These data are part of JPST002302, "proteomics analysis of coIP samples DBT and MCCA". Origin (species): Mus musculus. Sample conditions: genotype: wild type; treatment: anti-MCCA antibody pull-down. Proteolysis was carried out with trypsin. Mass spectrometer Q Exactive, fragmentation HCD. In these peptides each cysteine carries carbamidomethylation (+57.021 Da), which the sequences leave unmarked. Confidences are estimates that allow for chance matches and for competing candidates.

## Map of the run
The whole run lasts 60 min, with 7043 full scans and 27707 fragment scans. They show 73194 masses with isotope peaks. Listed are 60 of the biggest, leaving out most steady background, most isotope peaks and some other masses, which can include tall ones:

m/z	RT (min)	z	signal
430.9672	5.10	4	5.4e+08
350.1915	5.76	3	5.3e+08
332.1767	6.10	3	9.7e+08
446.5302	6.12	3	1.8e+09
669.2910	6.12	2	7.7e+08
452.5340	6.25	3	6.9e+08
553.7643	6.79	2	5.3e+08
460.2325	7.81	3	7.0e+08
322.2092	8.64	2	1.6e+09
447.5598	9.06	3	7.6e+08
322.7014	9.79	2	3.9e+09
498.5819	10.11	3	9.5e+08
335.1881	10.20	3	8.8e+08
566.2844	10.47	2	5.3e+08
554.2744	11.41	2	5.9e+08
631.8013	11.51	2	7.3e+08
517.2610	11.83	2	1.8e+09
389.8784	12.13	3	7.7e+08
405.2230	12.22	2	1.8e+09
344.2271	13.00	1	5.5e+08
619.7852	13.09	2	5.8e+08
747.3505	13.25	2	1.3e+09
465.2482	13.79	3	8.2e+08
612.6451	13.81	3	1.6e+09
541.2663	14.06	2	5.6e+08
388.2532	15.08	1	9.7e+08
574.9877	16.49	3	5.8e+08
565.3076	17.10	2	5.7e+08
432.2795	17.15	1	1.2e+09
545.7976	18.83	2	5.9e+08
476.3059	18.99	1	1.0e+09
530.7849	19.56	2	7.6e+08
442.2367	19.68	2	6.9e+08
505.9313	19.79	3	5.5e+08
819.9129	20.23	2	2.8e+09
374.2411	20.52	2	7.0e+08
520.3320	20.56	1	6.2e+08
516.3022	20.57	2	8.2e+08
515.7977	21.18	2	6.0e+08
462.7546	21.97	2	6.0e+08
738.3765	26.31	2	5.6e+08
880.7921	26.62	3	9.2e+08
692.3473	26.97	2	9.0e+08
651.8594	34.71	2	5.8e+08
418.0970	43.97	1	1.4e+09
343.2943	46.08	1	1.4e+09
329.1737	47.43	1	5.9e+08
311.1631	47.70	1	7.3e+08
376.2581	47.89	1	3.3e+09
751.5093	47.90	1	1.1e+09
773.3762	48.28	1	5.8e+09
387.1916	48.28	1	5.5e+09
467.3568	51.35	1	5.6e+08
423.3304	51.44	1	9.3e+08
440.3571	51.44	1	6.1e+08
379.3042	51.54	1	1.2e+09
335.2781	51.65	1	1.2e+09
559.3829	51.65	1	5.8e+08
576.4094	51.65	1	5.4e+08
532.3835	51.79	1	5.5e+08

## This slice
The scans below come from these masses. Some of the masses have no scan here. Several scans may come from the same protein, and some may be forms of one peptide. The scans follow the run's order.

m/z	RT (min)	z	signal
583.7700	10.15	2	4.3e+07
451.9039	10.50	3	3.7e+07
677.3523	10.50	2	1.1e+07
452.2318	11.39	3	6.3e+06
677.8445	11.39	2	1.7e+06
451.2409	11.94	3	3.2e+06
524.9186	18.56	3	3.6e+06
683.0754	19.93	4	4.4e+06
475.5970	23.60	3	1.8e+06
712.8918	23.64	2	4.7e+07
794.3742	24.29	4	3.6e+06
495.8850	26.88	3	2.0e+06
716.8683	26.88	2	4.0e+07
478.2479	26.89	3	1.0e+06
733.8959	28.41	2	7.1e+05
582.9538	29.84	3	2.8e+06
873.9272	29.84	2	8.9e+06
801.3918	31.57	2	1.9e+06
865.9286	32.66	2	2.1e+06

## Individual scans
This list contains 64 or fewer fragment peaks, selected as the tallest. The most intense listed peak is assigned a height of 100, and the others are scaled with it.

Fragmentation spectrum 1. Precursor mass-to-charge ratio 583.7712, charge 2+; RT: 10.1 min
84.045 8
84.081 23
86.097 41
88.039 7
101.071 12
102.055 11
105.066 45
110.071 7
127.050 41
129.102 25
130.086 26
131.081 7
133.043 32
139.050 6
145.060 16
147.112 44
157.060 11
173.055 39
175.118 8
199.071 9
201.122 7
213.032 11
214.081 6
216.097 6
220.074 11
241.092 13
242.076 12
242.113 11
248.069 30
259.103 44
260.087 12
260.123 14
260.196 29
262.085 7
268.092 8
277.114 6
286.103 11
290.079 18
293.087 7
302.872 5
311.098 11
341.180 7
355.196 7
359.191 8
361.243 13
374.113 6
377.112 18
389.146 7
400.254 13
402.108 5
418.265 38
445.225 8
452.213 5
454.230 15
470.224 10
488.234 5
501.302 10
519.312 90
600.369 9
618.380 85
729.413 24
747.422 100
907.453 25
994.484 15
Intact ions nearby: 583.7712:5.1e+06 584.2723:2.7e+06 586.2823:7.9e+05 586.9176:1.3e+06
Peaks accounted for: 147.112 is y1+ | 260.196 is y2+ | 361.243 is y3+ | 418.265 is y4+ | 519.312 is y5+ | 618.380 is y6+ | 747.422 is y7+ | 907.453 is y8+ | 454.230 is y8++ | 994.484 is y9+ | 173.055 is b2+ | 260.087 is b3+ | 129.102 is y1-H2O+ | 130.086 is y1-NH3+ | 400.254 is y4-H2O+ | 501.302 is y5-H2O+ | 600.369 is y6-H2O+ | 729.413 is y7-H2O+ | 445.225 is y8-H2O++ | 242.076 is b3-H2O+ | 402.108 is b4-H2O+ | 145.060 is a2+ | 201.122 is VT internal | 220.074 is SC-CO internal | 242.113 is TGT-H2O internal | 248.069 is SC internal | 260.123 is TGT internal | 262.085 is CE-CO internal | 290.079 is CE internal | 359.191 is VTGT internal | 377.112 is SCE internal | 389.146 is CEV internal | 84.045 is imm(E-H2O) | 84.081 is imm(K-NH3) | 86.097 is imm(L/I) | 88.039 is imm(D) | 102.055 is imm(E) | 133.043 is imm(C(cam))
Putative IDs:
#1 GDSCEVTGTIK	99%
Source protein: Titin (Ttn, A2ASS6)

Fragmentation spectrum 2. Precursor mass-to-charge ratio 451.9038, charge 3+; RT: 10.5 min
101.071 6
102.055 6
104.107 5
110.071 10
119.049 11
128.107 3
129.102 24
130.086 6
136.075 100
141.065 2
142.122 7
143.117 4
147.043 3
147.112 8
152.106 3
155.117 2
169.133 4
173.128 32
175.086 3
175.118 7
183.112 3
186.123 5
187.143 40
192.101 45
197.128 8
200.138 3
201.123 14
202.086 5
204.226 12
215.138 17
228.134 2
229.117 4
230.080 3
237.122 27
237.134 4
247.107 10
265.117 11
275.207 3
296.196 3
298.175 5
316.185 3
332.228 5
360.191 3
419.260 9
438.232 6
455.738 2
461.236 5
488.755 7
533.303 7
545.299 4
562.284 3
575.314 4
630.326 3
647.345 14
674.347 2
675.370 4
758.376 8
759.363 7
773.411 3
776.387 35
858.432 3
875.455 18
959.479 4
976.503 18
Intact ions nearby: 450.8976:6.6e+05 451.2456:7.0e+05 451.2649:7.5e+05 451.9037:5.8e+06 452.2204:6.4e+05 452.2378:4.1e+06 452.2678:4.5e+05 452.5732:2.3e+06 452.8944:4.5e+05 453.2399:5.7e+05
Peaks accounted for: 147.112 is y1+ | 275.207 is y2+ | 332.228 is y3+ | 419.260 is y4+ | 533.303 is y5+ | 647.345 is y6+ | 776.387 is y7+ | 875.455 is y8+ | 438.232 is y8++ | 976.503 is y9+ | 488.755 is y9++ | 545.299 is y10++ | 265.117 is b2+ | 129.102 is y1-H2O+ | 130.086 is y1-NH3+ | 758.376 is y7-H2O+ | 759.363 is y7-NH3+ | 858.432 is y8-NH3+ | 959.479 is y9-NH3+ | 247.107 is b2-H2O+ | 360.191 is b3-H2O+ | 461.236 is b4-H2O+ | 237.122 is a2+ | 173.128 is TV-CO internal | 183.112 is TV-H2O internal | 186.123 is GK internal | 187.143 is TL-CO internal | 197.128 is TL-H2O internal | 201.123 is TV internal | 215.138 is TL internal | 229.117 is VE internal | 298.175 is TLT-H2O internal | 316.185 is TLT internal | 102.055 is imm(E) | 136.075 is imm(Y)
Putative IDs:
#1 YTLTVENNSGKK	99%
Source protein: Titin (Ttn, A2ASS6)

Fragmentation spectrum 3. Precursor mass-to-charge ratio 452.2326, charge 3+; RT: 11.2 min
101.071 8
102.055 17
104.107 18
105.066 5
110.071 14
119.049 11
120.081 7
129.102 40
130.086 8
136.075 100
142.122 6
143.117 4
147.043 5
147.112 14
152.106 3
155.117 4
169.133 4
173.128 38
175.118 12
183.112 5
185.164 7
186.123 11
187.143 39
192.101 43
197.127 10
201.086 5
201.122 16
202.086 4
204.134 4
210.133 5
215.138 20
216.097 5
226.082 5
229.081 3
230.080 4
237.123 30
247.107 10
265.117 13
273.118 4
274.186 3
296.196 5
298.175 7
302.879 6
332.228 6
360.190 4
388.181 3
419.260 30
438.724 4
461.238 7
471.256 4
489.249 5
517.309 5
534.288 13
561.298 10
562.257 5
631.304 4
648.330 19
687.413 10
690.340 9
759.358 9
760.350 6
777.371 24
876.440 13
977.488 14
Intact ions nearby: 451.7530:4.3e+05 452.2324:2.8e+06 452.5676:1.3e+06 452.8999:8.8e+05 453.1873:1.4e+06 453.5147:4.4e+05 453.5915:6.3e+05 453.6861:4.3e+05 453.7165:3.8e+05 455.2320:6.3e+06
Relative to scan 2, the neutral mass is about 0.99 Da heavier. Recurring here: that scan's b2+, y1+, y3+ and y4+. Moved by the same mass, divided by the ion's charge: scan 2's y5+ to 534.288, y6+ to 648.330, y7+ to 777.371, y8+ to 876.440, y8++ to 438.724.
Peaks accounted for: 147.112 is y1+ | 332.228 is y3+ | 419.260 is y4+ | 210.133 is y4++ | 534.288 is y5+ | 648.330 is y6+ | 777.371 is y7+ | 876.440 is y8+ | 438.724 is y8++ | 977.488 is y9+ | 489.249 is y9++ | 265.117 is b2+ | 129.102 is y1-H2O+ | 130.086 is y1-NH3+ | 631.304 is y6-NH3+ | 759.358 is y7-H2O+ | 760.350 is y7-NH3+ | 247.107 is b2-H2O+ | 360.190 is b3-H2O+ | 461.238 is b4-H2O+ | 237.123 is a2+ | 173.128 is TV-CO internal | 183.112 is TV-H2O internal | 186.123 is GK internal | 187.143 is TL-CO internal | 197.127 is TL-H2O internal | 201.122 is TV internal | 215.138 is TL internal | 388.181 is N(+0.98)SGK internal | 102.055 is imm(E) | 136.075 is imm(Y)
Putative IDs:
#1 YTLTVENN(+0.98)SGKK	98%
Source protein: Titin (Ttn, A2ASS6)

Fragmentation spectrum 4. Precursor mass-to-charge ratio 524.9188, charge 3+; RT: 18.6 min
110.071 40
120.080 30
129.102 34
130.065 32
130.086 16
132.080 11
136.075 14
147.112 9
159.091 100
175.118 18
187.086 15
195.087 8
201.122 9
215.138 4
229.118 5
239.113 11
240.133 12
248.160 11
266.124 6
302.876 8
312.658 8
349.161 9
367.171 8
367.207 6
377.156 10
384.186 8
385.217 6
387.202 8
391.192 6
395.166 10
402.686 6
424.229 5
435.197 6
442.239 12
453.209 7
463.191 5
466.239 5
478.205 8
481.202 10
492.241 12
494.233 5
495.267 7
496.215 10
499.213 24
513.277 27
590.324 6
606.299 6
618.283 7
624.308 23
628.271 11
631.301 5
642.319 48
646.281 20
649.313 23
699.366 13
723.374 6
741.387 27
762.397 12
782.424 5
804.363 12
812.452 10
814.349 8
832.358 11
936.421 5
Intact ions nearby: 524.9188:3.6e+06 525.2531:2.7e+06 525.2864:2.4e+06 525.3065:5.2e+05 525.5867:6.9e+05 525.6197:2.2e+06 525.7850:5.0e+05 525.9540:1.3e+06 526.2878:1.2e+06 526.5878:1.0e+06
Peaks accounted for: 147.112 is y1+ | 248.160 is y2+ | 385.217 is y3+ | 442.239 is y4+ | 513.277 is y5+ | 642.319 is y6+ | 741.387 is y7+ | 240.133 is b2+ | 384.186 is b4+ | 499.213 is b5+ | 646.281 is b6+ | 832.358 is b7+ | 129.102 is y1-H2O+ | 130.086 is y1-NH3+ | 367.207 is y3-H2O+ | 424.229 is y4-H2O+ | 495.267 is y5-H2O+ | 624.308 is y6-H2O+ | 312.658 is y6-H2O++ | 723.374 is y7-H2O+ | 481.202 is b5-H2O+ | 628.271 is b6-H2O+ | 814.349 is b7-H2O+ | 618.283 is a6+ | 804.363 is a7+ | 195.087 is GH internal | 201.122 is VE-CO internal | 229.118 is VE internal | 239.113 is HT internal | 266.124 is AGH internal | 367.171 is AGHT internal | 395.166 is EAGH internal | 110.071 is imm(H) | 120.080 is imm(F) | 159.091 is imm(W)
Putative IDs:
#1 (-17.03)-QKGSDFWVEAGHTK	99%
Source protein: Titin (Ttn, A2ASS6)

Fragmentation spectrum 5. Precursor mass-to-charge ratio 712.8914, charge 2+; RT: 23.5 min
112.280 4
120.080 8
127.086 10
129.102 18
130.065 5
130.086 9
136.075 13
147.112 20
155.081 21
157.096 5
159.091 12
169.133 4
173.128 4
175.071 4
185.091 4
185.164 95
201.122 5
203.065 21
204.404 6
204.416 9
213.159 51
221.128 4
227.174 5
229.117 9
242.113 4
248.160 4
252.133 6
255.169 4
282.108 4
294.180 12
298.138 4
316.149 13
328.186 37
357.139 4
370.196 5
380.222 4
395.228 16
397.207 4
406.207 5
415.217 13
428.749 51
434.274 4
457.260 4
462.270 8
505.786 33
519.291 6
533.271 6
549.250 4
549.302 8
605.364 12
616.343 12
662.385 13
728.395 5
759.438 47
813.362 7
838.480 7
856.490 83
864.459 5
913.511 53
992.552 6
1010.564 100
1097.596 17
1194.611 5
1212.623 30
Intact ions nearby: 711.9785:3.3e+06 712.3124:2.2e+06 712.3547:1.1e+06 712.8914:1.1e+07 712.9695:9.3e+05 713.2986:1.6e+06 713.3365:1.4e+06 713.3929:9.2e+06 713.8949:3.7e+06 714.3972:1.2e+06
Peaks accounted for: 147.112 is y1+ | 294.180 is y2+ | 395.228 is y3+ | 605.364 is y5+ | 662.385 is y6+ | 759.438 is y7+ | 380.222 is y7++ | 856.490 is y8+ | 428.749 is y8++ | 913.511 is y9+ | 457.260 is y9++ | 1010.564 is y10+ | 505.786 is y10++ | 1097.596 is y11+ | 549.302 is y11++ | 1212.623 is y12+ | 213.159 is b2+ | 328.186 is b3+ | 415.217 is b4+ | 129.102 is y1-H2O+ | 130.086 is y1-NH3+ | 838.480 is y8-H2O+ | 992.552 is y10-H2O+ | 1194.611 is y12-H2O+ | 397.207 is b4-H2O+ | 185.164 is a2+ | 127.086 is PG-CO internal | 155.081 is PG internal | 157.096 is SP-CO internal | 175.071 is DS-CO internal | 185.091 is SP internal | 201.122 is LD-CO internal | 203.065 is DS internal | 229.117 is LD internal | 242.113 is SPG internal | 252.133 is PGP internal | 298.138 is LDS-H2O internal | 316.149 is LDS internal | 357.139 is DSPG internal | 406.207 is PGPPG internal | 462.270 is PPGPI internal | 120.080 is imm(F)
Putative IDs:
#1 VLDSPGPPGPITFK	99%
Source protein: Titin (Ttn, A2ASS6)

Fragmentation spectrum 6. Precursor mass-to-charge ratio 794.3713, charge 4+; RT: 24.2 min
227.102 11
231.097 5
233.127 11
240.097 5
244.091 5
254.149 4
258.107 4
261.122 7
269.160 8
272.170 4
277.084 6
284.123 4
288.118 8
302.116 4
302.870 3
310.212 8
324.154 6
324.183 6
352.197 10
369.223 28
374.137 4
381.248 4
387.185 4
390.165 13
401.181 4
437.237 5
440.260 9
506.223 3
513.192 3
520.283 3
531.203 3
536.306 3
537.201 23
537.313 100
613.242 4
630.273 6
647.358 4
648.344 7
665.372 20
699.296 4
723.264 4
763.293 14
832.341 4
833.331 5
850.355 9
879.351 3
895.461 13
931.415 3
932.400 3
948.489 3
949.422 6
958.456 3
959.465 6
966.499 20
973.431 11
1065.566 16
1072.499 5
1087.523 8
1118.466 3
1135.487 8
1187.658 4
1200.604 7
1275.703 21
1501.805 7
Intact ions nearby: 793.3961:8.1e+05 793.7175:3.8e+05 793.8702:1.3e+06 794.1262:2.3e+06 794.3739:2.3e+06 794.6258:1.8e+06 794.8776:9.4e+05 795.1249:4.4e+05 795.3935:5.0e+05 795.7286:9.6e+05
Peaks accounted for: 272.170 is y2+ | 369.223 is y3+ | 440.260 is y4+ | 537.313 is y5+ | 269.160 is y5++ | 665.372 is y6+ | 895.461 is y8+ | 966.499 is y9+ | 1065.566 is y10+ | 1275.703 is y12+ | 1501.805 is y14+ | 387.185 is b4+ | 630.273 is b6+ | 850.355 is b8+ | 949.422 is b9+ | 1135.487 is b11+ | 352.197 is y3-NH3+ | 520.283 is y5-NH3+ | 648.344 is y6-NH3+ | 948.489 is y9-H2O+ | 613.242 is b6-NH3+ | 832.341 is b8-H2O+ | 833.331 is b8-NH3+ | 931.415 is b9-H2O+ | 932.400 is b9-NH3+ | 1118.466 is b11-NH3+ | 227.102 is EP internal | 231.097 is TE internal | 233.127 is PY-CO internal | 240.097 is EQ-H2O internal | 244.091 is EN internal | 258.107 is EQ internal | 261.122 is PY internal | 277.084 is EM(+15.99) internal | 284.123 is GEP internal | 288.118 is SAE internal | 310.212 is PIV internal | 324.154 is PEP internal | 374.137 is EM(+15.99)P internal | 381.248 is PIVA internal | 390.165 is EPY internal | 437.237 is PEPI internal | 536.306 is PEPIV internal | 537.201 is PYEM(+15.99) internal | 763.293 is PYEM(+15.99)PE internal
Putative IDs:
#1 VSAENEYGVGEPYEM(+15.99)PEPIVATEQPAPPR with an M+2 precursor	80%
#2 VSAENEYGVGEP(+15.99)YEMPEPIVATEQPAPPR with an M+2 precursor	15%
Source protein: Titin (Ttn, A2ASS6)

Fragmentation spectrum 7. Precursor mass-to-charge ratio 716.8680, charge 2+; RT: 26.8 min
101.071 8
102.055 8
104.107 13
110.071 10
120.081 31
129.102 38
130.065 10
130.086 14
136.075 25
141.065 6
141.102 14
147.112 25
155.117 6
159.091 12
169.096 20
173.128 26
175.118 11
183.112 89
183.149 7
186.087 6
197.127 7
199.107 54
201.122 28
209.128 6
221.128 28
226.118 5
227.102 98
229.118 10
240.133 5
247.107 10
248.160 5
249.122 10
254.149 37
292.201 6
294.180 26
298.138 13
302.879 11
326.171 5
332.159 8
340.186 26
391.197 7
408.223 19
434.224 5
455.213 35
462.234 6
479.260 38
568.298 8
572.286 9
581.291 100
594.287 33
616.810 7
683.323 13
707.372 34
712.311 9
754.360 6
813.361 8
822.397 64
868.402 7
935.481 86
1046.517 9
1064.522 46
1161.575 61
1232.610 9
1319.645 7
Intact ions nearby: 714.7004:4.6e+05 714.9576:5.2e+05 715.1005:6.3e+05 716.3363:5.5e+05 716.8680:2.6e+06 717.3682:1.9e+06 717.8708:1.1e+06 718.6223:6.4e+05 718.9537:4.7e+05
Peaks accounted for: 147.112 is y1+ | 294.180 is y2+ | 408.223 is y3+ | 479.260 is y4+ | 594.287 is y5+ | 707.372 is y6+ | 822.397 is y7+ | 935.481 is y8+ | 1064.522 is y9+ | 1161.575 is y10+ | 581.291 is y10++ | 1232.610 is y11+ | 616.810 is y11++ | 1319.645 is y12+ | 201.122 is b2+ | 129.102 is y1-H2O+ | 130.086 is y1-NH3+ | 391.197 is y3-NH3+ | 462.234 is y4-NH3+ | 1046.517 is y9-H2O+ | 572.286 is y10-H2O++ | 183.112 is b2-H2O+ | 254.149 is b3-H2O+ | 173.128 is a2+ | 141.102 is AP-CO internal | 169.096 is AP internal | 186.087 is AN internal | 199.107 is PE-CO internal | 227.102 is PE internal | 229.118 is LD internal | 298.138 is APE internal | 340.186 is PEL internal | 455.213 is PELD internal | 568.298 is PELDI internal | 683.323 is PELDID internal | 102.055 is imm(E) | 120.081 is imm(F)
Putative IDs:
#1 LSAPELDIDANFK	99%
Source protein: Titin (Ttn, A2ASS6)

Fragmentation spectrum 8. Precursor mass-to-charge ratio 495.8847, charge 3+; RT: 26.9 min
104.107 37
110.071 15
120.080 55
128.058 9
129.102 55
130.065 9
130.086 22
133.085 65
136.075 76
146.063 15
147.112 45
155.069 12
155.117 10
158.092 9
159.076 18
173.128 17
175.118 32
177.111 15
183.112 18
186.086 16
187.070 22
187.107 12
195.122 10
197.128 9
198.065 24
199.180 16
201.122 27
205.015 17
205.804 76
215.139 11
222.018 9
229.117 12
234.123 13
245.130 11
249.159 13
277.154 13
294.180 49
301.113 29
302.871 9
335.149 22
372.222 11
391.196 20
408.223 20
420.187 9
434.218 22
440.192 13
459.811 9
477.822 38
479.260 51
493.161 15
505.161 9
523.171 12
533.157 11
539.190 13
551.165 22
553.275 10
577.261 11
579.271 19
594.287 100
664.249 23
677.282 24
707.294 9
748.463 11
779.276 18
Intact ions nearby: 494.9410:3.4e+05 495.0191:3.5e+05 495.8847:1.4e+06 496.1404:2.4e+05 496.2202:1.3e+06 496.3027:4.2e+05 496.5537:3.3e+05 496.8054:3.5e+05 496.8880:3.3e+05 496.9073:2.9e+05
Relative to scan 7, the neutral mass is about 52.91 Da heavier. Recurring here: that scan's b2+, y1+, y2+, y3+, y4+ and y5+.
Peaks accounted for: 147.112 is y1+ | 294.180 is y2+ | 408.223 is y3+ | 479.260 is y4+ | 594.287 is y5+ | 201.122 is b2+ | 551.165 is b5+ | 664.249 is b6+ | 779.276 is b7+ | 129.102 is y1-H2O+ | 130.086 is y1-NH3+ | 277.154 is y2-NH3+ | 391.196 is y3-NH3+ | 577.261 is y5-NH3+ | 183.112 is b2-H2O+ | 533.157 is b5-H2O+ | 173.128 is a2+ | 523.171 is a5+ | 301.113 is DAN internal | 120.080 is imm(F)
Putative IDs:
#1 LSAPELDIDANFK with an iron(III) ion in place of three protons (+52.911 Da) (unlocalised)	90%
Source protein: Titin (Ttn, A2ASS6)

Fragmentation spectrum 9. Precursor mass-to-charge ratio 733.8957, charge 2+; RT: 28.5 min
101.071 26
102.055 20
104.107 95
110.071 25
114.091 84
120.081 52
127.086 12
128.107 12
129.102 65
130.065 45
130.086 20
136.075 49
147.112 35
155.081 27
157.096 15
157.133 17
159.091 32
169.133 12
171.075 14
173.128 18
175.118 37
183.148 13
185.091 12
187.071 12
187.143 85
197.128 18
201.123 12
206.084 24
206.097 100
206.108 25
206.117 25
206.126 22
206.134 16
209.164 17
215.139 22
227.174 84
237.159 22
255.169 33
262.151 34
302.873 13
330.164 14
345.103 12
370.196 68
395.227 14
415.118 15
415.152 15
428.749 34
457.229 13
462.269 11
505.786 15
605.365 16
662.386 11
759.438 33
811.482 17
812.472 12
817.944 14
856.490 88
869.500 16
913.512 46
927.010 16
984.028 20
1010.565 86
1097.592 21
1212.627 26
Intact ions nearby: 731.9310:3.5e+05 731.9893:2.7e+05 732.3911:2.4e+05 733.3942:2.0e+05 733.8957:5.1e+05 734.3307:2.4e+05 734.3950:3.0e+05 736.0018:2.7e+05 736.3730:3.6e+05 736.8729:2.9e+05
Against scan 5, the neutral mass is about 42.01 Da heavier. Recurring here: that scan's y7+, y8+, y8++, y9+, y10+, y10++, y11+ and y12+. Shifted by that mass: that scan's b2+ to 255.169, b3+ to 370.196, b4+ to 457.229.
Peaks accounted for: 147.112 is y1+ | 395.227 is y3+ | 605.365 is y5+ | 662.386 is y6+ | 759.438 is y7+ | 856.490 is y8+ | 428.749 is y8++ | 913.512 is y9+ | 1010.565 is y10+ | 505.786 is y10++ | 1097.592 is y11+ | 1212.627 is y12+ | 255.169 is b2+ | 370.196 is b3+ | 457.229 is b4+ | 129.102 is y1-H2O+ | 130.086 is y1-NH3+ | 237.159 is b2-H2O+ | 114.091 is a1+ | 227.174 is a2+ | 127.086 is PG-CO internal | 155.081 is PG internal | 157.096 is SP-CO internal | 185.091 is SP internal | 187.143 is IT-CO internal | 197.128 is IT-H2O internal | 215.139 is IT internal | 462.269 is PPGPI internal | 120.081 is imm(F)
Putative IDs:
#1 (+42.01)-VLDSPGPPGPITFK	85%
Source protein: Titin (Ttn, A2ASS6)

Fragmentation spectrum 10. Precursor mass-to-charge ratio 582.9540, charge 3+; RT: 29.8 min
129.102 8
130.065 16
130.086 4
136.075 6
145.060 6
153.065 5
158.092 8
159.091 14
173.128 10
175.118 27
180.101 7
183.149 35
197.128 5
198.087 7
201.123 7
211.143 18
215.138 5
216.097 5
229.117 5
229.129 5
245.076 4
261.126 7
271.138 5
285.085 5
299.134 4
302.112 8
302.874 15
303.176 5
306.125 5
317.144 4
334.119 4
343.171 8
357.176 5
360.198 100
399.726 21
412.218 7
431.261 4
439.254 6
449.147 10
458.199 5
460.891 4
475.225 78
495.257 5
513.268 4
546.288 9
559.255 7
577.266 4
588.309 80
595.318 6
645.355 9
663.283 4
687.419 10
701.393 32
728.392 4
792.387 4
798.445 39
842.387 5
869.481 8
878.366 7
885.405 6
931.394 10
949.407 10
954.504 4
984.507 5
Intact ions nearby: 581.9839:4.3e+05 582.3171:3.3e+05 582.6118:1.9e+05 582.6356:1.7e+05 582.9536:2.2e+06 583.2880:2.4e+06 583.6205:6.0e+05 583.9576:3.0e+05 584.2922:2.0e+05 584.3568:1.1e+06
Peaks accounted for: 175.118 is y1+ | 303.176 is y3+ | 360.198 is y4+ | 475.225 is y5+ | 588.309 is y6+ | 701.393 is y7+ | 798.445 is y8+ | 399.726 is y8++ | 869.481 is y9+ | 984.507 is y10+ | 145.060 is b2+ | 216.097 is b3+ | 317.144 is b4+ | 577.266 is b6+ | 878.366 is b8+ | 949.407 is b9+ | 158.092 is y1-NH3+ | 229.129 is y2-NH3+ | 343.171 is y4-NH3+ | 458.199 is y5-NH3+ | 198.087 is b3-H2O+ | 299.134 is b4-H2O+ | 412.218 is b5-H2O+ | 513.268 is b6-CH4SO+ | 559.255 is b6-H2O+ | 885.405 is b9-CH4SO+ | 931.394 is b9-H2O+ | 183.149 is PL-CO internal | 197.128 is TL-H2O internal | 201.123 is LD-CO internal | 211.143 is PL internal | 215.138 is TL internal | 229.117 is LD internal | 261.126 is LM(+15.99) internal | 302.112 is WD internal | 306.125 is M(+15.99)W-CO internal | 334.119 is M(+15.99)W internal | 439.254 is PLLD internal | 449.147 is M(+15.99)WD internal | 159.091 is imm(W)
Putative IDs:
#1 GSATLM(+15.99)WDAPLLDGGAR	99%
Source protein: Titin (Ttn, A2ASS6)

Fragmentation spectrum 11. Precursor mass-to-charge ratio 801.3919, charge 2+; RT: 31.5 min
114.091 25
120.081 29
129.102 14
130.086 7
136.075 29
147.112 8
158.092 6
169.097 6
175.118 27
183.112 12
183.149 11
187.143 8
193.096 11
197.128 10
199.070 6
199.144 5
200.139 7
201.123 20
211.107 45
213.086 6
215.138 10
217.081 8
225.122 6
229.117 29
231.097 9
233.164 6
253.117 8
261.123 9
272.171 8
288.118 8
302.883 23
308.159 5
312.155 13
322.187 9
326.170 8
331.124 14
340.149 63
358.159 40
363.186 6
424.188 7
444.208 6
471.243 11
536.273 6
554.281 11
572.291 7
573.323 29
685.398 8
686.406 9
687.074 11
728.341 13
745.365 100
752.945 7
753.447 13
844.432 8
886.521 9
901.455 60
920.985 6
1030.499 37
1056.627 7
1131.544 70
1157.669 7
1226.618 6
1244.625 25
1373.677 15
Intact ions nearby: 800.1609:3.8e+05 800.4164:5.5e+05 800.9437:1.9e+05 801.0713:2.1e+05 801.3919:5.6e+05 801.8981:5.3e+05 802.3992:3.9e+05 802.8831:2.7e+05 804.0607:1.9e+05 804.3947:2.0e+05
Peaks accounted for: 175.118 is y1+ | 322.187 is y2+ | 745.365 is y5+ | 844.432 is y6+ | 901.455 is y7+ | 1030.499 is y8+ | 1131.544 is y9+ | 1244.625 is y10+ | 1373.677 is y11+ | 229.117 is b2+ | 358.159 is b3+ | 471.243 is b4+ | 572.291 is b5+ | 158.092 is y1-NH3+ | 728.341 is y5-NH3+ | 1226.618 is y10-H2O+ | 211.107 is b2-H2O+ | 340.149 is b3-H2O+ | 554.281 is b5-H2O+ | 114.091 is a1+ | 201.123 is a2+ | 187.143 is LT-CO internal | 197.128 is VP internal | 199.070 is SE-H2O internal | 213.086 is TE-H2O internal | 215.138 is LT internal | 217.081 is SE internal | 231.097 is TE internal | 261.123 is PY internal | 288.118 is TEG internal | 424.188 is PYY internal | 120.081 is imm(F) | 136.075 is imm(Y)
Putative IDs:
#1 (+42.01)-VSELTEGVPYYFR	85%
Source protein: Titin (Ttn, A2ASS6)

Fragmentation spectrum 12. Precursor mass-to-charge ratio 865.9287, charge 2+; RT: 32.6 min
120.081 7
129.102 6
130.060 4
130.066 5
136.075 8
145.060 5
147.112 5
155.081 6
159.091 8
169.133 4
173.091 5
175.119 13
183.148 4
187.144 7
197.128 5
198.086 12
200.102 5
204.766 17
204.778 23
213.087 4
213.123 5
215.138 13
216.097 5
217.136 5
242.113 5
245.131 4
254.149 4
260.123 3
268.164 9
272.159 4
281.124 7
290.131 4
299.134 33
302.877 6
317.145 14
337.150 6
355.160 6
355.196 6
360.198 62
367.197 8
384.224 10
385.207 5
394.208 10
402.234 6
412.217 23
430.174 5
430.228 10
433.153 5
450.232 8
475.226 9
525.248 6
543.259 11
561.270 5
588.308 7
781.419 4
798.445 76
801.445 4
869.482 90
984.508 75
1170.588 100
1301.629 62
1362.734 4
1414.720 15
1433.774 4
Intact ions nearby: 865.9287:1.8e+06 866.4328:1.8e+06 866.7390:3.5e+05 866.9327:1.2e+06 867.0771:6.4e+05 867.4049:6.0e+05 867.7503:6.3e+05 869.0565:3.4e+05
Relative to scan 10, the neutral mass is about 16.00 Da lighter. The peaks in common include that scan's b4+, y1+, y4+, y5+, y6+, y8+, y9+ and y10+. Shifted by that mass: scan 10's b6+ to 561.270.
Peaks accounted for: 175.119 is y1+ | 360.198 is y4+ | 475.226 is y5+ | 588.308 is y6+ | 798.445 is y8+ | 869.482 is y9+ | 984.508 is y10+ | 1170.588 is y11+ | 1301.629 is y12+ | 1414.720 is y13+ | 145.060 is b2+ | 216.097 is b3+ | 317.145 is b4+ | 430.228 is b5+ | 561.270 is b6+ | 781.419 is y8-NH3+ | 198.086 is b3-H2O+ | 299.134 is b4-H2O+ | 412.217 is b5-H2O+ | 543.259 is b6-H2O+ | 402.234 is a5+ | 155.081 is AT-H2O internal | 173.091 is AT internal | 187.144 is TL-CO internal | 197.128 is TL-H2O internal | 215.138 is TL internal | 217.136 is LM-CO internal | 242.113 is SAT-H2O internal | 245.131 is LM internal | 260.123 is SAT internal | 433.153 is MWD internal | 159.091 is imm(W)
Putative IDs:
#1 GSATLMWDAPLLDGGAR	99%
Source protein: Titin (Ttn, A2ASS6)

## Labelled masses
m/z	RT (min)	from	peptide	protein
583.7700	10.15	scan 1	GDSCEVTGTIK	Ttn
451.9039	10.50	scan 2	YTLTVENNSGKK	Ttn
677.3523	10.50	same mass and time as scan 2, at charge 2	YTLTVENNSGKK	Ttn
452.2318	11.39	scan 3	YTLTVENN(+0.98)SGKK	Ttn
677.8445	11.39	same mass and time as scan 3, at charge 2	YTLTVENN(+0.98)SGKK	Ttn
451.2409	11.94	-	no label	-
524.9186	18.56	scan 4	(-17.03)-QKGSDFWVEAGHTK	Ttn
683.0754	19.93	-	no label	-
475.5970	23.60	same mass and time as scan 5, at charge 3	VLDSPGPPGPITFK	Ttn
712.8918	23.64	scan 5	VLDSPGPPGPITFK	Ttn
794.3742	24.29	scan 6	VSAENEYGVGEPYEM(+15.99)PEPIVATEQPAPPR with an M+2 precursor (site uncertain)	Ttn
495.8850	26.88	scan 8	LSAPELDIDANFK and an iron(III) ion in place of three protons (+52.911 Da), position not fixed by the fragments	Ttn
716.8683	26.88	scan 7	LSAPELDIDANFK	Ttn
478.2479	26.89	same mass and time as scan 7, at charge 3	LSAPELDIDANFK	Ttn
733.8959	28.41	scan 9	(+42.01)-VLDSPGPPGPITFK	Ttn
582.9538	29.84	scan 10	GSATLM(+15.99)WDAPLLDGGAR	Ttn
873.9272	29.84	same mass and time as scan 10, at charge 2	GSATLM(+15.99)WDAPLLDGGAR	Ttn
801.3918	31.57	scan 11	(+42.01)-VSELTEGVPYYFR	Ttn
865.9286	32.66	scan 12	GSATLMWDAPLLDGGAR	Ttn

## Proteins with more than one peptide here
- Scans 1, 2, 3, 4, 5, 6, 7, 8, 9, 10, 11 and 12: 8 peptides of Titin (Ttn, A2ASS6). These scans cover residues 30126-30136, 30141-30153, 30215-30226, 30234-30247, 30252-30268, 30298-30339 and 30375-30388 of its 35213 residues.